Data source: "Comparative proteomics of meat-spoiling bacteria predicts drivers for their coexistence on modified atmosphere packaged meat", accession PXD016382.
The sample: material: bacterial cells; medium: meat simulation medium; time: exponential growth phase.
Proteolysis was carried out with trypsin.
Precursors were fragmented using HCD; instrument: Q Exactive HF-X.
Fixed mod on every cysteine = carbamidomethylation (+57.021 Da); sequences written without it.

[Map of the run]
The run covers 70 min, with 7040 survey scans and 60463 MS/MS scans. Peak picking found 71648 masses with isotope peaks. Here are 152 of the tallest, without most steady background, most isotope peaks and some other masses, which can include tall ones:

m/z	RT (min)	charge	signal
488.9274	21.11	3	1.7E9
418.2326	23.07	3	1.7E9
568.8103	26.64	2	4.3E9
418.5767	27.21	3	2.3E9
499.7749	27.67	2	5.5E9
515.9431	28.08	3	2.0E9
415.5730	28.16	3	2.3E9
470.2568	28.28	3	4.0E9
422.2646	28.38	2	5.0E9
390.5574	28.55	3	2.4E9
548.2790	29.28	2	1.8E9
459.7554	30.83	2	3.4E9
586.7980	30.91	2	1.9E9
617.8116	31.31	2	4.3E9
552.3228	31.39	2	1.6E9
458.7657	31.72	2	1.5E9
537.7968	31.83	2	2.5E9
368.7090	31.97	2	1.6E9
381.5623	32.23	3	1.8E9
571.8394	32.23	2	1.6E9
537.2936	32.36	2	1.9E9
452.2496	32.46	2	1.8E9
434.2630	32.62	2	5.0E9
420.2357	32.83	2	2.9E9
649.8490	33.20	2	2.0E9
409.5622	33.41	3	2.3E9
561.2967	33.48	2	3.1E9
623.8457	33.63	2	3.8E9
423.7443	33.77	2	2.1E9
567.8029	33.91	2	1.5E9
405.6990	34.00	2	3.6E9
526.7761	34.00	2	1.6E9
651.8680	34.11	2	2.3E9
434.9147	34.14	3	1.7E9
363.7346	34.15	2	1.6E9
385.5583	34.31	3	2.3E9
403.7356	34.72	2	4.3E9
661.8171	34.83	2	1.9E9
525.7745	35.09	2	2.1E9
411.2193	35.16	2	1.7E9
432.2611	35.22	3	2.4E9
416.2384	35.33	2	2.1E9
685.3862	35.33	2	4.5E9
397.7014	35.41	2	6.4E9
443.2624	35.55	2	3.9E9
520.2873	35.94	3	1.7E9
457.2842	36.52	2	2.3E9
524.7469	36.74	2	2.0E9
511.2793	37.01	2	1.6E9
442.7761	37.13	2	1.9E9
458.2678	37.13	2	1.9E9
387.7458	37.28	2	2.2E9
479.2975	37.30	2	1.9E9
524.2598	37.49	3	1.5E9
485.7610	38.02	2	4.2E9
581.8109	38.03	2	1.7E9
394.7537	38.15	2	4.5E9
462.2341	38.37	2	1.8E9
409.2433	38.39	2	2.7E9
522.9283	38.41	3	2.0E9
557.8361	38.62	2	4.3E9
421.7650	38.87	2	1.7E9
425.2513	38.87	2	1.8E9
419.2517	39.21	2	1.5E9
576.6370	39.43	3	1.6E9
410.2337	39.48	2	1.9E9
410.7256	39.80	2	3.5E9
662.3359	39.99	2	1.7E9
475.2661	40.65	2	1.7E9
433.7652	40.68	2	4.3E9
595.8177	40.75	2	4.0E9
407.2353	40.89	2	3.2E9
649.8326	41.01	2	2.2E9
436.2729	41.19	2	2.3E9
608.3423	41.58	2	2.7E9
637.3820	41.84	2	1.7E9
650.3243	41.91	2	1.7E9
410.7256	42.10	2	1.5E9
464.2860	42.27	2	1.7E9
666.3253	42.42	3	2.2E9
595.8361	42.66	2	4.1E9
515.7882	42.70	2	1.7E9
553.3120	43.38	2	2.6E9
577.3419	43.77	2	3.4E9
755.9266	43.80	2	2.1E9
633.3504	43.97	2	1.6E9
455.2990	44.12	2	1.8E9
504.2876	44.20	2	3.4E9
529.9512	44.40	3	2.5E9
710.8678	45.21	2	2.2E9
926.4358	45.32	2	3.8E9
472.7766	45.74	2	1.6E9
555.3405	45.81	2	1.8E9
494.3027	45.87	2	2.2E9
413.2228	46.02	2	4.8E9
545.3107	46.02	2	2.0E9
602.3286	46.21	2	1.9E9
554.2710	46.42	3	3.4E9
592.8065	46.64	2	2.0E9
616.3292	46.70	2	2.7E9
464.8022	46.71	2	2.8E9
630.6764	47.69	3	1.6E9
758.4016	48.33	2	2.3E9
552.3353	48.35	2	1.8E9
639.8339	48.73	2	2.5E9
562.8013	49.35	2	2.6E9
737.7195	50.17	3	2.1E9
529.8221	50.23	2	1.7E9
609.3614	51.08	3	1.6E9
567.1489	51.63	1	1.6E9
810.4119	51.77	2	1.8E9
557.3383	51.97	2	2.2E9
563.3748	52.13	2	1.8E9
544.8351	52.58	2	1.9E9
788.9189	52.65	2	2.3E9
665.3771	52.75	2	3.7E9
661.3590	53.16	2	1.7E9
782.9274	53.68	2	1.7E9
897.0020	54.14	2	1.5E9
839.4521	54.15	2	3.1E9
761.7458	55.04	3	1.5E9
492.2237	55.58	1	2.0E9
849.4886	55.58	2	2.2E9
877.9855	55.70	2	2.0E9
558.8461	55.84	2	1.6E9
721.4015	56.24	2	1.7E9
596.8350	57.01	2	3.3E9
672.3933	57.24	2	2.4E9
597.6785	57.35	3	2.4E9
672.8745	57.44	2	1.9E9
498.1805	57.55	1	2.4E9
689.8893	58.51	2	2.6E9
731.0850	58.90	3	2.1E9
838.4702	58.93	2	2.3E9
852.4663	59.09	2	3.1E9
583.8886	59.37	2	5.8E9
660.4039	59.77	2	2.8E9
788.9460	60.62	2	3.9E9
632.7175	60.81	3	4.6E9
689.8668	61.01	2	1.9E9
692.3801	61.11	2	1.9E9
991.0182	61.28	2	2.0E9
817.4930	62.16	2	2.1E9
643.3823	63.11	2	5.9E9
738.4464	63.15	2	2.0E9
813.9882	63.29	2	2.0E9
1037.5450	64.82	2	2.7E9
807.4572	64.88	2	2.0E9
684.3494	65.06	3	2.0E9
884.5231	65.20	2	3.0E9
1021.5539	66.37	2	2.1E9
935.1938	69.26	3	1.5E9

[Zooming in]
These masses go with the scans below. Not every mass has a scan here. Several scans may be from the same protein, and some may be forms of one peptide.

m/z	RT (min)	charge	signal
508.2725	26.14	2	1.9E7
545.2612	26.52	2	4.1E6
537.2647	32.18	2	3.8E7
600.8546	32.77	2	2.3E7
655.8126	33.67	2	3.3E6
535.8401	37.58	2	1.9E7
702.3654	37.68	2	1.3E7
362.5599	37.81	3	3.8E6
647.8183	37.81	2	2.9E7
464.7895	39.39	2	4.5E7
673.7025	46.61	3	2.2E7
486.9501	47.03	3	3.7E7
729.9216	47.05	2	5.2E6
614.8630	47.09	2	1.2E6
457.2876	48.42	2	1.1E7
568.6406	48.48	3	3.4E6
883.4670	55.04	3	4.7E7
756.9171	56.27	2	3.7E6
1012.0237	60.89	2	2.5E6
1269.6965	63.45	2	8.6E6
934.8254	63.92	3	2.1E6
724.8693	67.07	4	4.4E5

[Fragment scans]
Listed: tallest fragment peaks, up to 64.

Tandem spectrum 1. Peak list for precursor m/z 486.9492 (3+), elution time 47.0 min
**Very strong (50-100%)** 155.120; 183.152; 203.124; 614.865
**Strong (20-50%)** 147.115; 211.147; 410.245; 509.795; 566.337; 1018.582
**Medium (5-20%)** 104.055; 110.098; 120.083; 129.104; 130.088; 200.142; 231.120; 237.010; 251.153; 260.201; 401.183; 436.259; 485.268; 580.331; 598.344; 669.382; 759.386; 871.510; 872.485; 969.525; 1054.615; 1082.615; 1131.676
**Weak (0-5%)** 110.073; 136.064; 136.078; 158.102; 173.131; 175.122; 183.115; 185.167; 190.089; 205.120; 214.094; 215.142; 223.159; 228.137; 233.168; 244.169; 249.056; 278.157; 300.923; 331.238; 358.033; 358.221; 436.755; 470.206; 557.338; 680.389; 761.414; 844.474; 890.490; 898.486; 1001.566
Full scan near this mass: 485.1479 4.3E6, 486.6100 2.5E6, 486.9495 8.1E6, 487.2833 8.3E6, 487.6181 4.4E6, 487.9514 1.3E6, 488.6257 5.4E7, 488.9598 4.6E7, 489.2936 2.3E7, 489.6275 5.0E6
Assignment: VMPIFGTRPEAIK - 0.99
Protein: UDP-N-acetylglucosamine 2-epimerase (non-hydrolyzing) (mnaA, A0A2X0PVK8)
Ion assignments:
y1	147.115
y2	260.201
y3	331.238
y5	557.338
y8	871.510
y8 2+	436.259
y9	1018.582
y9 2+	509.795
y10	1131.676
y10 2+	566.337
y11 2+	614.865
y11 3+	410.245
y12 2+	680.389
b2	231.120
y1-H2O	129.104
y1-NH3	130.088
a2	203.124
int. PI-CO	183.152
int. PI	211.147
int. PIF	358.221
imm. M	104.055
imm. F	120.083

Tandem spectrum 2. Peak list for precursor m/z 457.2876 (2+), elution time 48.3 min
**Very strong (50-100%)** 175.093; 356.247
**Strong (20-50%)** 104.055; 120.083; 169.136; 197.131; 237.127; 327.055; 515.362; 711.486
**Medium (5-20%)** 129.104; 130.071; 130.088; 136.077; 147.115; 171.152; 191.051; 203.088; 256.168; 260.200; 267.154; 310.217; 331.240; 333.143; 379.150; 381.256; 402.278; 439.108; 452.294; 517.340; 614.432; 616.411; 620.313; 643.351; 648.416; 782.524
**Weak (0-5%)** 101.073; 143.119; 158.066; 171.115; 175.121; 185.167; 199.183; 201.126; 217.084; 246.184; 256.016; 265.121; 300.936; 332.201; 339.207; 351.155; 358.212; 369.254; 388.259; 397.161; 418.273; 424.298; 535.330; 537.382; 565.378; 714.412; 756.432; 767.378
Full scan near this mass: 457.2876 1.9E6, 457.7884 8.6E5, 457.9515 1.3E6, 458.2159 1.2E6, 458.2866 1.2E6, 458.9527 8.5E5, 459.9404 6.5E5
Assignment: MAPVIAALK - 0.99
Protein: UDP-N-acetylglucosamine 2-epimerase (non-hydrolyzing) (mnaA, A0A2X0PVK8)
Ion assignments:
y1	147.115
y2	260.200
y3	331.240
y4	402.278
y5	515.362
y6	614.432
y7	711.486
y7 2+	356.247
y8	782.524
b2	203.088
y1-H2O	129.104
y1-NH3	130.088
a2	175.093
int. PV-CO	169.136
int. PV	197.131
int. IAA	256.168
int. PVI	310.217
int. IAAL	369.254
int. APVI	381.256
int. PVIAA	452.294
int. PVIAAL	565.378
imm. M	104.055
Likely interfering peptide: KTAGIGDIVVATVK, charge 3, m/z 457.95; its peaks: y2 246.184, b4 358.212, y4 418.273, y5 517.340, y6 616.411, b7 643.351, b8 756.432

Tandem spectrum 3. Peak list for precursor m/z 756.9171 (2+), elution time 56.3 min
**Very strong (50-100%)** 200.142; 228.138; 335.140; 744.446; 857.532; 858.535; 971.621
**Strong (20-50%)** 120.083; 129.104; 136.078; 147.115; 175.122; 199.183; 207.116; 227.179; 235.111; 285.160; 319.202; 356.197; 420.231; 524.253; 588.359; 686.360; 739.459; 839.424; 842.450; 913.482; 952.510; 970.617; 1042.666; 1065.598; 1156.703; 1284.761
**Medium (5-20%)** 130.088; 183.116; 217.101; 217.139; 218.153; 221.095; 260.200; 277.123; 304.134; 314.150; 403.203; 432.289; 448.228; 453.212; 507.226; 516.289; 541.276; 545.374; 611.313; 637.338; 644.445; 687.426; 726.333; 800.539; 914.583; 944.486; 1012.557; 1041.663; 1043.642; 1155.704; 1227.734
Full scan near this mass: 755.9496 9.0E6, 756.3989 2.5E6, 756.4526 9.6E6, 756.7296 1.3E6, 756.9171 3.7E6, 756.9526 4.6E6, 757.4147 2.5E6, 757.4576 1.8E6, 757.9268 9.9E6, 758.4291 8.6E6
Assignment: YGNILLLDYETAK - 0.90
Protein: RNA polymerase subunit sigma-70 (deoR, A0A1D2LIC1)
Ion assignments:
y1	147.115
y2	218.153
y3	319.202
y5	611.313
y7	839.424
y8	952.510
y9	1065.598
b2	221.095
b3	335.140
b4	448.228
y1-H2O	129.104
y1-NH3	130.088
y2-H2O	200.142
a4	420.231
imm. Y	136.078

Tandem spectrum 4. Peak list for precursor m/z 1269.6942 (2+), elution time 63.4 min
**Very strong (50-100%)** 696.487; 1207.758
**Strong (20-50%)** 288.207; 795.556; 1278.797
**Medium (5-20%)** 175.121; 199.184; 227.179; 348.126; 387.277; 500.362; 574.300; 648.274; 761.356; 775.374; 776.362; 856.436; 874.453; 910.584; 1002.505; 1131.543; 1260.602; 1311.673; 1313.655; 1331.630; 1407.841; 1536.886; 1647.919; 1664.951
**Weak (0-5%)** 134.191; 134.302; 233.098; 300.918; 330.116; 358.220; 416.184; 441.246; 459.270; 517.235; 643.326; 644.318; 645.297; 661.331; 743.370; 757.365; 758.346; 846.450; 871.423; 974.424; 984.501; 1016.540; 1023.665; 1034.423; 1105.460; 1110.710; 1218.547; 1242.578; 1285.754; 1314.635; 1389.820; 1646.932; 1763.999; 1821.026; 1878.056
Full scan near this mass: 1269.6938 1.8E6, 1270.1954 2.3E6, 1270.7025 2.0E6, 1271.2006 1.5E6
Assignment: LIMTDSGGVQEEAPSLDVPVLVLR - 0.99
Protein: UDP-N-acetylglucosamine 2-epimerase (non-hydrolyzing) (mnaA, A0A2X0PVK8)
Ion assignments:
y1	175.121
y2	288.207
y3	387.277
y4	500.362
y6	696.487
y7	795.556
y8	910.584
y9	1023.665
y10	1110.710
y11	1207.758
y12	1278.797
y13	1407.841
y14	1536.886
y15	1664.951
y16	1763.999
y17	1821.026
y18	1878.056
b2	227.179
b3	358.220
b4	459.270
b5	574.300
b6	661.331
b8	775.374
b9	874.453
b10	1002.505
b11	1131.543
b12	1260.602
b13	1331.630
y13-H2O	1389.820
y15-H2O	1646.932
y15-NH3	1647.919
b6-H2O	643.326
b8-H2O	757.365
b9-H2O	856.436
b10-H2O	984.501
b12-H2O	1242.578
a2	199.184
a9	846.450
int. MT	233.098
int. MTD-H2O	330.116
int. MTD	348.126

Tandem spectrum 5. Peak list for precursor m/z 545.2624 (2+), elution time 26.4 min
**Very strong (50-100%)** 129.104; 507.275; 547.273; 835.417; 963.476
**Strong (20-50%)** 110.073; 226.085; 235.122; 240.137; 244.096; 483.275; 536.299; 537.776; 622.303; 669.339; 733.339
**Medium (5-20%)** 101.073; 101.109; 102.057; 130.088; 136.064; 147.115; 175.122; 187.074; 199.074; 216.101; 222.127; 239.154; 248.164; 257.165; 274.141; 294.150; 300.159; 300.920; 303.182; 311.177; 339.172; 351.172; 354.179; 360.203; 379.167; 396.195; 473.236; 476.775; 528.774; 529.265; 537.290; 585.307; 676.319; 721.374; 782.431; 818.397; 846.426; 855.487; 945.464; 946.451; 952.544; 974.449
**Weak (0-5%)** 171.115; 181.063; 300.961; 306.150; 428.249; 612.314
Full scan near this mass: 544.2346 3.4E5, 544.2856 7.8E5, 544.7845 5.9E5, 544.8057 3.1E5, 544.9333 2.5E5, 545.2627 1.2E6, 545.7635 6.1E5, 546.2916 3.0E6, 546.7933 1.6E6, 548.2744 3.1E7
Assignment: ENLGEPM[Oxidation]QR - 0.99
Protein: UDP-N-acetylglucosamine 2-epimerase (non-hydrolyzing) (mnaA, A0A2X0PVK8)
Ion assignments:
y1	175.122
y2	303.182
y4	547.273
y4 2+	274.141
y5	676.319
y6	733.339
y7	846.426
b2	244.096
y4-CH4SO	483.275
y4-H2O	529.265
y6-CH4SO	669.339
y7-CH4SO	782.431
b2-H2O	226.085
b3-H2O	339.172
b4-H2O	396.195
a1	102.057
a2	216.101
int. LGE	300.159
imm. Q	101.073

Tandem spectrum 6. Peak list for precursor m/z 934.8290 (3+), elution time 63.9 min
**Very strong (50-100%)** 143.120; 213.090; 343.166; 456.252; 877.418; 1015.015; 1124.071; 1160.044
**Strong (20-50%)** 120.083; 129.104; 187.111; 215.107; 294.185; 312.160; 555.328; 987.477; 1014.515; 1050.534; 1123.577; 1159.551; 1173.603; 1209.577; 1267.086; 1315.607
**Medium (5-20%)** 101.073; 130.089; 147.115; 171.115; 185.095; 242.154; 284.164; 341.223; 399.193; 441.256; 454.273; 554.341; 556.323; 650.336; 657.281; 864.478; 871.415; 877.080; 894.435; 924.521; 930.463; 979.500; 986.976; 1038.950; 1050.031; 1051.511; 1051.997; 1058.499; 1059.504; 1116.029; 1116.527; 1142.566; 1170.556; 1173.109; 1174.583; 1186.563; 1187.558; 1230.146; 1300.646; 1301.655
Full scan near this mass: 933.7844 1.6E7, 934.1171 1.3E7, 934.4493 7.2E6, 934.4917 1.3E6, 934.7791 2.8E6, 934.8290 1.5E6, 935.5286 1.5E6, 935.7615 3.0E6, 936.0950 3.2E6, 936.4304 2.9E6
Assignment: DVQLVFAPTTSEEKLYDTLGEFAAR as its M+2 isotope - 0.90
Protein: RNA polymerase subunit sigma-70 (deoR, A0A1D2LIC1)
Ion assignments:
y6	650.336
y8	864.478
y9	979.500
y10	1142.566
y18 2+	1014.515
y19 2+	1050.031
y20 2+	1123.577
y21 2+	1173.109
b2	215.107
b3	343.166
b4	456.252
a2	187.111
int. VQL	341.223
imm. Q	101.073
imm. F	120.083
y18 2+ isotope	1015.015
y19 2+ isotope	1050.534
y20 2+ isotope	1124.071
y21 2+ isotope	1173.603

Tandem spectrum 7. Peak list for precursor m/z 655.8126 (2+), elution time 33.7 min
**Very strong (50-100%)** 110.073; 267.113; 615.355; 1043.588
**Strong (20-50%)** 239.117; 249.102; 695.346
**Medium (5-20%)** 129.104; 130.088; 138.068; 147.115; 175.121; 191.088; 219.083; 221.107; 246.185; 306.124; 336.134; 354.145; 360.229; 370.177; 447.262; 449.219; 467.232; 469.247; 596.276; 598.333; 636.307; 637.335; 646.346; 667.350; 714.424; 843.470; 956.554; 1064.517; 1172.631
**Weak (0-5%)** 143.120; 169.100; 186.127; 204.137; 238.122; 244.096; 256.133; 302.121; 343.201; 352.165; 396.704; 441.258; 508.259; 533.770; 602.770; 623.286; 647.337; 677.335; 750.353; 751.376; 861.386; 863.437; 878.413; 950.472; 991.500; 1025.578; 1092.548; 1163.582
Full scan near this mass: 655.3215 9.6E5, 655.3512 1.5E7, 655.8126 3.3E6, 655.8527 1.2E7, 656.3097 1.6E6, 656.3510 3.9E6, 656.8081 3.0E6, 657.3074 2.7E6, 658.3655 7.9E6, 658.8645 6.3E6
Assignment: M[Oxidation]ATIQNPYGDGK - 0.90
Protein: UDP-N-acetylglucosamine 2-epimerase (non-hydrolyzing) (mnaA, A0A2X0PVK8)
Ion assignments:
y1	147.115
y2	204.137
y6	636.307
y7	750.353
y8	878.413
y9	991.500
y10	1092.548
y11	1163.582
b2	219.083
y1-H2O	129.104
y1-NH3	130.088
y2-H2O	186.127
y8-NH3	861.386
b3-CH4SO	256.133
b3-H2O	302.121
a2	191.088
Likely interfering peptide: HESLEVPASNVK, charge 2, m/z 655.35; its peaks: y2 246.185, b2 267.113, b3 354.145, y3 360.229, y4 447.262, b4 467.232, b5 596.276, y6 615.355, b6 695.346, y7 714.424, y8 843.470, b8 863.437, b9 950.472, y9 956.554, y10 1043.588, b10 1064.517, y11 1172.631

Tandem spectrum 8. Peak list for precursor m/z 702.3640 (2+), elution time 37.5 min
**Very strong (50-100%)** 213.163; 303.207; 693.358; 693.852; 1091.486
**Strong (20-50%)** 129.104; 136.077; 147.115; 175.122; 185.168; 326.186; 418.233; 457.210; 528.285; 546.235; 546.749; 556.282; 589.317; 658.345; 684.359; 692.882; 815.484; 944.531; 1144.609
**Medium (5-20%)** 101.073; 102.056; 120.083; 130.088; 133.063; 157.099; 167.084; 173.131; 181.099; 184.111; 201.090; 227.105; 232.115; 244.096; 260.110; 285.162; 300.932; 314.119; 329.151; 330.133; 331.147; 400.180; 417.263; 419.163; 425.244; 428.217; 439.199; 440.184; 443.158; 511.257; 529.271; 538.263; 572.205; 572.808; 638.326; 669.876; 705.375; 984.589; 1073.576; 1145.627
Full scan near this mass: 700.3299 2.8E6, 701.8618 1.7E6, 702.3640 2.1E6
Assignment: QMAEEILGDNKR - 0.99
Protein: UDP-N-acetylglucosamine 2-epimerase (non-hydrolyzing) (mnaA, A0A2X0PVK8)
Ion assignments:
y1	175.122
y3	417.263
y5	589.317
y7	815.484
y8	944.531
y9	1073.576
y10	1144.609
y10 2+	572.808
y11 2+	638.326
b2	260.110
b3	331.147
y9-H2O 2+	528.285
b3-NH3	314.119
b4-NH3	443.158
b5-NH3	572.205
a1	101.073
a2	232.115
p-H2O 2+	693.358
p-NH3 2+	693.852
int. AEE	330.133
imm. E	102.056

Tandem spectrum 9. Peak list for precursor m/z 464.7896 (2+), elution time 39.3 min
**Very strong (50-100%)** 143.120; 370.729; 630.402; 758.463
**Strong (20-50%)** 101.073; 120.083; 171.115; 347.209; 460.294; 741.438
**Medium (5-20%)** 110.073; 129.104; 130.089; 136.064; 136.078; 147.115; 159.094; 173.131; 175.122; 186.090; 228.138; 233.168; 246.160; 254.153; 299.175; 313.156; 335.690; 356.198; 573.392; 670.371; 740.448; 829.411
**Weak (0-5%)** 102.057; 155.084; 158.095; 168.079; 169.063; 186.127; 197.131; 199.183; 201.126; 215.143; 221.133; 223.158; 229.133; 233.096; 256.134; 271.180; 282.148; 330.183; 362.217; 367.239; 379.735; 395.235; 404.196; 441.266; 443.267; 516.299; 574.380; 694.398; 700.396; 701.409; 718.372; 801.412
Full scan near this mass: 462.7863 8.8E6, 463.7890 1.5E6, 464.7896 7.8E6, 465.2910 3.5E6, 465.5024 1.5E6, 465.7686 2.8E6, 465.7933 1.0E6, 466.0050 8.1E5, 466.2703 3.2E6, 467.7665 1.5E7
Assignment: AVQGILTAR - 0.99
Protein: UDP-N-acetylglucosamine 2-epimerase (non-hydrolyzing) (mnaA, A0A2X0PVK8)
Ion assignments:
y1	175.122
y2	246.160
y3	347.209
y4	460.294
y6	630.402
y7	758.463
y7 2+	379.735
b2	171.115
b3	299.175
b4	356.198
y1-NH3	158.095
y2-NH3	229.133
y3-NH3	330.183
y4-NH3	443.267
y7-H2O	740.448
y7-NH3	741.438
y7-H2O 2+	370.729
b3-NH3	282.148
a2	143.120
a3	271.180
int. QG	186.090
int. LT-H2O	197.131
int. LT	215.143
int. VQ	228.138
imm. Q	101.073

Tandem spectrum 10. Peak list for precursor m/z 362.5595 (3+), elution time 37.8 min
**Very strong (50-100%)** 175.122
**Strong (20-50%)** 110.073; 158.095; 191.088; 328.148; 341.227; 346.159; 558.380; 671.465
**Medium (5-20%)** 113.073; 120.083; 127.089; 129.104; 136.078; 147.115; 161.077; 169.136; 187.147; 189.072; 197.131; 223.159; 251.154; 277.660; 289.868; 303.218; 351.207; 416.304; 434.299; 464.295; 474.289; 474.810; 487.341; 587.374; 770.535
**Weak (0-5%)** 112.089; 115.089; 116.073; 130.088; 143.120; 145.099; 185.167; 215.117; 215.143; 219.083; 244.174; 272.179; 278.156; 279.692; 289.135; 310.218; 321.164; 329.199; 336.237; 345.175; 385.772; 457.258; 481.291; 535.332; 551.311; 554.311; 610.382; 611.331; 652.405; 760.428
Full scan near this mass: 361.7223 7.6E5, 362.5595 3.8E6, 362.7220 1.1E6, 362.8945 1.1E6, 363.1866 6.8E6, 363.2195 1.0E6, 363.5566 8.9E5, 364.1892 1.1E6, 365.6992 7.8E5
Assignment: M[Oxidation]APVIAALKR - 0.99
Protein: UDP-N-acetylglucosamine 2-epimerase (non-hydrolyzing) (mnaA, A0A2X0PVK8)
Ion assignments:
y1	175.122
y2	303.218
y3	416.304
y4	487.341
y4 2+	244.174
y5	558.380
y5 2+	279.692
y6	671.465
y6 2+	336.237
y7	770.535
y7 2+	385.772
y8 2+	434.299
y8 3+	289.868
b2	219.083
y1-NH3	158.095
b4-CH4SO	351.207
b5-CH4SO	464.295
b6-CH4SO	535.332
a2	191.088
p-CH4SO 3+	341.227
int. PVI	310.218
imm. R-NH3	112.089

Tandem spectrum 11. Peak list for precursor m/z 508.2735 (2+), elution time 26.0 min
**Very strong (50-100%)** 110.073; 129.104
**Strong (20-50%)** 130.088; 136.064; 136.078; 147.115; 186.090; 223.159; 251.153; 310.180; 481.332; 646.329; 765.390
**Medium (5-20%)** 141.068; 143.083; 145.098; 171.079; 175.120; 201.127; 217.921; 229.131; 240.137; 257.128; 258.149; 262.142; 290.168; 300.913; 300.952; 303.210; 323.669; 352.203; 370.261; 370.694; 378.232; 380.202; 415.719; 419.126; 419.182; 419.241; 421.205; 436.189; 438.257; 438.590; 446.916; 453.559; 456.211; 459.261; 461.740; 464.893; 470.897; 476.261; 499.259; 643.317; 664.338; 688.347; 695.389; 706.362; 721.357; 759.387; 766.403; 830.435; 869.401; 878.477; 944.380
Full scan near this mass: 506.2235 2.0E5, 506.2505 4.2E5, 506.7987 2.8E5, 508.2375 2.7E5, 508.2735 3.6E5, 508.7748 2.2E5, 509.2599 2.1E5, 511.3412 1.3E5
Assignment: HLTPQEYK - 0.99
Protein: RNA polymerase subunit sigma-70 (deoR, A0A1D2LIC1)
Ion assignments:
y1	147.115
y2	310.180
y5	664.338
y6	765.390
y7	878.477
b2	251.153
b3	352.203
b6	706.362
y1-H2O	129.104
y1-NH3	130.088
y5-H2O	646.329
y5-H2O 2+	323.669
b6-H2O	688.347
a2	223.159
p-H2O 2+	499.259
imm. H	110.073
imm. Y	136.078

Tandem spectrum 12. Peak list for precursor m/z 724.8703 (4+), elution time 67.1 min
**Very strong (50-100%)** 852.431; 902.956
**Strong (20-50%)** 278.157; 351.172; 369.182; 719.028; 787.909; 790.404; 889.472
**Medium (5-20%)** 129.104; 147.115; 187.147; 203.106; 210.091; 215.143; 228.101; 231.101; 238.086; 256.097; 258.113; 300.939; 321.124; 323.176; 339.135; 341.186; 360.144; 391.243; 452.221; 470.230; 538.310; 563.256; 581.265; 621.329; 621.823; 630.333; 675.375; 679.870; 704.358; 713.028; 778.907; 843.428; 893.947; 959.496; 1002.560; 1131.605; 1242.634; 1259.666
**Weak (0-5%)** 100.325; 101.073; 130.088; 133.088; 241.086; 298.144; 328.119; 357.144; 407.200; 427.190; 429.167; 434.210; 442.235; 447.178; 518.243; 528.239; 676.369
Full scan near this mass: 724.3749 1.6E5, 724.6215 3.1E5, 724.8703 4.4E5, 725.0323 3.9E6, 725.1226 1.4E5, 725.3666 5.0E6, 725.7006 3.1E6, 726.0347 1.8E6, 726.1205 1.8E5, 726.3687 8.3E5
Assignment: no peptide assigned

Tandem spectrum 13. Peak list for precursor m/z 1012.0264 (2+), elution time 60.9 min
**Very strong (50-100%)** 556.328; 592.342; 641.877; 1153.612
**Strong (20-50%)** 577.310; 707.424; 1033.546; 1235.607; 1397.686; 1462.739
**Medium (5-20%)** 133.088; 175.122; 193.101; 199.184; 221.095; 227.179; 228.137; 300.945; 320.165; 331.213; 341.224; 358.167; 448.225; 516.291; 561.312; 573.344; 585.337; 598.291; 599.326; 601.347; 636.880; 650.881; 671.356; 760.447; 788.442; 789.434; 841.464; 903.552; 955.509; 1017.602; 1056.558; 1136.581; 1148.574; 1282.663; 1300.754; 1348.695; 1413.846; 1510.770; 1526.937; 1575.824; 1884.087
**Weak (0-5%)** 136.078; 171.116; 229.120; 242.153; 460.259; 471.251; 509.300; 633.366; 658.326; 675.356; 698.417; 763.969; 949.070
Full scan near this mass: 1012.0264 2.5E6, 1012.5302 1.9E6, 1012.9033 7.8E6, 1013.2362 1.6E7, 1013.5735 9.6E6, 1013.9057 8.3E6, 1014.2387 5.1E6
Assignment: GYVQINISDPFTDIEGVR - 0.99
Protein: RNA polymerase subunit sigma-70 (deoR, A0A1D2LIC1)
Ion assignments:
y1	175.122
y3	331.213
y4	460.259
y5	573.344
y9	1033.546
y10	1148.574
y11	1235.607
y12	1348.695
y13	1462.739
y14	1575.824
b2	221.095
b3	320.165
b4	448.225
b5	561.312
b6	675.356
b7	788.442
b6-NH3	658.326
a2	193.101
a7	760.447
int. VQI	341.224
int. DIE	358.167
imm. Y	136.078

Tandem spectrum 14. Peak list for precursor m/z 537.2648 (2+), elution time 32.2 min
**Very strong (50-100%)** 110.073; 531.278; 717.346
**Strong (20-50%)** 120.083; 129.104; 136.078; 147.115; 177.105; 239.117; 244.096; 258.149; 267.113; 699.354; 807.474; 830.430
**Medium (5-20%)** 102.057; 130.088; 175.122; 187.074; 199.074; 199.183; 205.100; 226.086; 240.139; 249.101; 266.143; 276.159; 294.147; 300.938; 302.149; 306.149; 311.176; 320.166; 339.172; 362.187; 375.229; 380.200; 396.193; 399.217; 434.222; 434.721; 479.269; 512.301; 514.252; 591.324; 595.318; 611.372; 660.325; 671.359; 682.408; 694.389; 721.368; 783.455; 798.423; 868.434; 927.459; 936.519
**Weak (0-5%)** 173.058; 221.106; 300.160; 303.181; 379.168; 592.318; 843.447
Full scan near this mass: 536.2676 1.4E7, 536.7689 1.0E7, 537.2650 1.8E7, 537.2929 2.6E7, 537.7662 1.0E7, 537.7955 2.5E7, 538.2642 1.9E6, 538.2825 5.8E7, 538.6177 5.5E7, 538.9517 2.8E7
Compared with scan 5, the neutral mass is about 16.00 Da lighter. Recurring here: scan 5's b2, y1 and y2. Moved by the same mass, divided by the ion's charge: scan 5's y4 to 531.278, y4 2+ to 266.143, y5 to 660.325, y6 to 717.346, y7 to 830.430.
Assignment: ENLGEPMQR - 0.99
Protein: UDP-N-acetylglucosamine 2-epimerase (non-hydrolyzing) (mnaA, A0A2X0PVK8)
Ion assignments:
y1	175.122
y2	303.181
y3	434.222
y4	531.278
y4 2+	266.143
y5	660.325
y6	717.346
y7	830.430
b2	244.096
y4-NH3	514.252
b2-H2O	226.086
b3-H2O	339.172
b4-H2O	396.193
a1	102.057
int. LGE	300.160
Likely interfering peptide: HEIVGYVEK, charge 2, m/z 537.29; its peaks: y1 147.115, b2 267.113, y2 276.159, y3 375.229, b3 380.200, b4 479.269, y5 595.318, y6 694.389, b6 699.354, b7 798.423, y7 807.474, y8 936.519

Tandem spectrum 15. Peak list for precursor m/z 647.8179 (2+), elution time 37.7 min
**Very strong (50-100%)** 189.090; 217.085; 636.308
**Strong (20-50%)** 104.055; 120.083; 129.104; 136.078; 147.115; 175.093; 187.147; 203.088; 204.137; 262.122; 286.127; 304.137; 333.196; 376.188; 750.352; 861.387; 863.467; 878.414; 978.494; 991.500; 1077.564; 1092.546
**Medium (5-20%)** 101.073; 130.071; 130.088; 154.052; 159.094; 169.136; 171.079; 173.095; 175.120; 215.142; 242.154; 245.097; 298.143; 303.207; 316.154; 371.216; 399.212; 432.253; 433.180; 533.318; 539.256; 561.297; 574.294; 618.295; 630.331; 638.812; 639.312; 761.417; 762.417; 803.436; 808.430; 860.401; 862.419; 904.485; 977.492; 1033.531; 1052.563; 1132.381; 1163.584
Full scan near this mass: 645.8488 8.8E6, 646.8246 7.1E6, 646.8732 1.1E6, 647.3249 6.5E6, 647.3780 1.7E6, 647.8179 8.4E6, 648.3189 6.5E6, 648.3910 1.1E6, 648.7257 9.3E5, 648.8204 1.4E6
Compared with scan 7, the neutral mass is about 15.99 Da lighter. Recurring here: scan 7's y1, y2, y6, y7, y8, y9, y10 and y11. Moved by the same mass: that scan's b2 to 203.088.
Assignment: MATIQNPYGDGK - 0.99
Protein: UDP-N-acetylglucosamine 2-epimerase (non-hydrolyzing) (mnaA, A0A2X0PVK8)
Ion assignments:
y1	147.115
y2	204.137
y4	376.188
y5	539.256
y6	636.308
y7	750.352
y8	878.414
y9	991.500
y10	1092.546
y11	1163.584
b2	203.088
b3	304.137
y1-H2O	129.104
y1-NH3	130.088
y6-H2O	618.295
y8-H2O	860.401
y8-NH3	861.387
b3-H2O	286.127
b4-H2O	399.212
a2	175.093
p-H2O 2+	638.812
int. AT	173.095
int. TI-CO	187.147
int. TI	215.142
int. IQ	242.154
int. PYGD	433.180
imm. Q	101.073
imm. M	104.055
imm. Y	136.078
p-H2O 2+ isotope	639.312
Likely interfering peptide: SEVDTSIEEGVK, charge 2, m/z 646.82; its peaks: b2 217.085, y3 303.207, b3 316.154, y4 432.253, y5 561.297, y7 761.417, y9 977.492

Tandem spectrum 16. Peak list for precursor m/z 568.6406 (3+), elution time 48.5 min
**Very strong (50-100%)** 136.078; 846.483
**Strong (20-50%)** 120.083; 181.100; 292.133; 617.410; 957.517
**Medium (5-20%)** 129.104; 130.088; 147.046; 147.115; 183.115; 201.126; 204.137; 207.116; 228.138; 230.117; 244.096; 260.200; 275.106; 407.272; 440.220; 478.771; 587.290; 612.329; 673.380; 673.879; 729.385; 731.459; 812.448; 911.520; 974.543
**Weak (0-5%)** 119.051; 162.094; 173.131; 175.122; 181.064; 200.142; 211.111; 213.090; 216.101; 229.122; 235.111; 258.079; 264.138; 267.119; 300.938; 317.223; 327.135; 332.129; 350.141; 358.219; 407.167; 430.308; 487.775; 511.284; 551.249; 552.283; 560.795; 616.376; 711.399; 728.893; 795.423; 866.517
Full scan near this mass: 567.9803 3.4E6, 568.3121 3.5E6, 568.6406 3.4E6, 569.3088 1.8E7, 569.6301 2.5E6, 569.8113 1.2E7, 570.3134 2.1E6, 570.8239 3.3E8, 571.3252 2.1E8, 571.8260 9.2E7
Assignment: FSDIETVVTVTAQHR as its M+1 isotope - 0.95
Protein: UDP-N-acetylglucosamine 2-epimerase (non-hydrolyzing) (mnaA, A0A2X0PVK8)
Ion assignments:
y1	175.122
y4	511.284
y5	612.329
y6	711.399
y7	812.448
y8	911.520
b2	235.111
b3	350.141
y7-NH3	795.423
b3-H2O	332.129
a2	207.116
imm. F	120.083

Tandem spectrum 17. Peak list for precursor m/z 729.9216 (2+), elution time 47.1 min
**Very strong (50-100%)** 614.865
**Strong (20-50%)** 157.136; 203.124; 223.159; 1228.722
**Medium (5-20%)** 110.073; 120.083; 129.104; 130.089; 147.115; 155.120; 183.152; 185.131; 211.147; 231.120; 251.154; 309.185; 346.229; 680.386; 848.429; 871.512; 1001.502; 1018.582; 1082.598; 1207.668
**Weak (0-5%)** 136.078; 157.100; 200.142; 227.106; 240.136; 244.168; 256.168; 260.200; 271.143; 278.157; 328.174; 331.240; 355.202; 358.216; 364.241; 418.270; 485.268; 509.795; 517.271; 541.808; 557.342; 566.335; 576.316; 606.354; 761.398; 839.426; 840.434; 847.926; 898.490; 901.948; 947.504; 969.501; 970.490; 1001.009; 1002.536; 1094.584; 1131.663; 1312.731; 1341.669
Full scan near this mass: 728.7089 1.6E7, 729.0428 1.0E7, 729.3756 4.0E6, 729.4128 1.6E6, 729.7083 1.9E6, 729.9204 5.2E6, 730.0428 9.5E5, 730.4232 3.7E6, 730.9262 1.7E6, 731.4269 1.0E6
Same neutral mass as scan 1, in a different charge state and at about the same time. Recurring here: that scan's y5, y8, y9, y9 2+, y10, y10 2+, y11 2+ and y12 2+.
Assignment: VMPIFGTRPEAIK - 0.99
Protein: UDP-N-acetylglucosamine 2-epimerase (non-hydrolyzing) (mnaA, A0A2X0PVK8)
Ion assignments:
y1	147.115
y2	260.200
y3	331.240
y5	557.342
y8	871.512
y9	1018.582
y9 2+	509.795
y10	1131.663
y10 2+	566.335
y11	1228.722
y11 2+	614.865
y12 2+	680.386
b2	231.120
b3	328.174
b12	1312.731
y1-H2O	129.104
y1-NH3	130.089
y11-NH3 2+	606.354
a2	203.124
int. AI-CO	157.136
int. PI-CO	183.152
int. AI	185.131
int. PI	211.147
int. PE	227.106
int. PIF	358.216
imm. F	120.083

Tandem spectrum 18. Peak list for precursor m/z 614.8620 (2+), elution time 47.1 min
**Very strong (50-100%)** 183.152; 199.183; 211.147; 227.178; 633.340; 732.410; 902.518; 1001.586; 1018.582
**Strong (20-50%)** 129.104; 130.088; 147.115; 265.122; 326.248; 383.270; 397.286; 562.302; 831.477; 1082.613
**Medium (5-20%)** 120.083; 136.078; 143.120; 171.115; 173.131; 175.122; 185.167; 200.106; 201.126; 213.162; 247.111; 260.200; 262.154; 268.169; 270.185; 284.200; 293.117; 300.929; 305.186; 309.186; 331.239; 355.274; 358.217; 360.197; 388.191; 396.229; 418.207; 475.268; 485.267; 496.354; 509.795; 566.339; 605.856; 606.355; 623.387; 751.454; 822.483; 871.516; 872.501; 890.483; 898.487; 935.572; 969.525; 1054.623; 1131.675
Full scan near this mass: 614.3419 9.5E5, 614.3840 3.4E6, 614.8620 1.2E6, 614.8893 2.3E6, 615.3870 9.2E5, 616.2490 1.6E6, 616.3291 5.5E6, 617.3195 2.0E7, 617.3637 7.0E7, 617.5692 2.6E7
Relative to scan 1, the neutral mass is about 230.12 Da lighter. Shared peaks include that scan's y1, y2, y3, y8, y9, y9 2+, y10 and y10 2+.
Assignment: PIFGTRPEAIK - 0.99
Protein: UDP-N-acetylglucosamine 2-epimerase (non-hydrolyzing) (mnaA, A0A2X0PVK8)
Ion assignments:
y1	147.115
y2	260.200
y3	331.239
y8	871.516
y9	1018.582
y9 2+	509.795
y10	1131.675
y10 2+	566.339
b2	211.147
b3	358.217
b8	898.487
b9	969.525
b9 2+	485.267
b10	1082.613
y1-H2O	129.104
y1-NH3	130.088
a2	183.152
a10	1054.623
p-H2O 2+	605.856
p-NH3 2+	606.355
imm. F	120.083

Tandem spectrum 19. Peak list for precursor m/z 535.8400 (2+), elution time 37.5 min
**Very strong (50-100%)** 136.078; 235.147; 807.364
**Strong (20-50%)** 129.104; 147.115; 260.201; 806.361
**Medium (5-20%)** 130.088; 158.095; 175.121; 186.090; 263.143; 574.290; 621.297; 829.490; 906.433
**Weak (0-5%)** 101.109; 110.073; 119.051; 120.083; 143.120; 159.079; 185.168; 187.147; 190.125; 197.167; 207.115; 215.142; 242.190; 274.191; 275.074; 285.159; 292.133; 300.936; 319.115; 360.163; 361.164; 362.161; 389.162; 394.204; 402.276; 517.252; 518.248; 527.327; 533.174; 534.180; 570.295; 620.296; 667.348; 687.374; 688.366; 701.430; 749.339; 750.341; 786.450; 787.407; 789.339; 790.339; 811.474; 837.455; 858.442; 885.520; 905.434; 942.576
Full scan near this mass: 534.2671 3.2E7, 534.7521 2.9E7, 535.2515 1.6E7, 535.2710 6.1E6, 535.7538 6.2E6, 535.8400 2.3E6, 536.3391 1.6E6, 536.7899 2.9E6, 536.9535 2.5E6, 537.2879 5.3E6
Assignment: KIQAIDAALK - 0.99
Protein: RNA polymerase subunit sigma-70 (deoR, A0A1D2LIC1)
Ion assignments:
y1	147.115
y2	260.201
y4	402.276
y7	701.430
y8	829.490
y9	942.576
b2	242.190
b8	811.474
y1-H2O	129.104
y1-NH3	130.088
a1	101.109
p-NH3 2+	527.327

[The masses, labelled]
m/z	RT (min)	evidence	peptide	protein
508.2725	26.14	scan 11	HLTPQEYK	deoR
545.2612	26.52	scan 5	ENLGEPM[Oxidation]QR	mnaA
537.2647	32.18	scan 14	ENLGEPMQR	mnaA
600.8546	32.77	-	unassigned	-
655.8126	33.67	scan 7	M[Oxidation]ATIQNPYGDGK	mnaA
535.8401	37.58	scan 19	KIQAIDAALK	deoR
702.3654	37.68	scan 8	QMAEEILGDNKR	mnaA
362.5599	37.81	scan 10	M[Oxidation]APVIAALKR	mnaA
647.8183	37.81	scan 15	MATIQNPYGDGK	mnaA
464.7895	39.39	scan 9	AVQGILTAR	mnaA
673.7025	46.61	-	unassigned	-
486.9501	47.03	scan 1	VMPIFGTRPEAIK	mnaA
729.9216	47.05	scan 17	VMPIFGTRPEAIK	mnaA
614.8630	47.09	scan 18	PIFGTRPEAIK	mnaA
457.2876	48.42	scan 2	MAPVIAALK	mnaA
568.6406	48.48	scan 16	FSDIETVVTVTAQHR as its M+1 isotope	mnaA
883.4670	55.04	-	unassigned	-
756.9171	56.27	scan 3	YGNILLLDYETAK	deoR
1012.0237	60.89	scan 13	GYVQINISDPFTDIEGVR	deoR
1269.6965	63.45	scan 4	LIMTDSGGVQEEAPSLDVPVLVLR	mnaA
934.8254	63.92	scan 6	DVQLVFAPTTSEEKLYDTLGEFAAR as its M+2 isotope	deoR
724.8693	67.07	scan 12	unassigned	-

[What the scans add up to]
- Scans 1, 2, 4, 5, 7, 8, 9, 10, 14, 15, 16, 17 and 18: 10 peptides of UDP-N-acetylglucosamine 2-epimerase (non-hydrolyzing) (mnaA, A0A2X0PVK8). These scans cover residues 30-67, 234-242, 246-254, 271-282, 303-326 and 367-378 of its 402 residues.
- Scans 3, 6, 11, 13 and 19: 5 peptides of RNA polymerase subunit sigma-70 (deoR, A0A1D2LIC1). These scans cover residues 48-65, 76-100, 126-133, 283-292 and 295-307 of its 314 residues.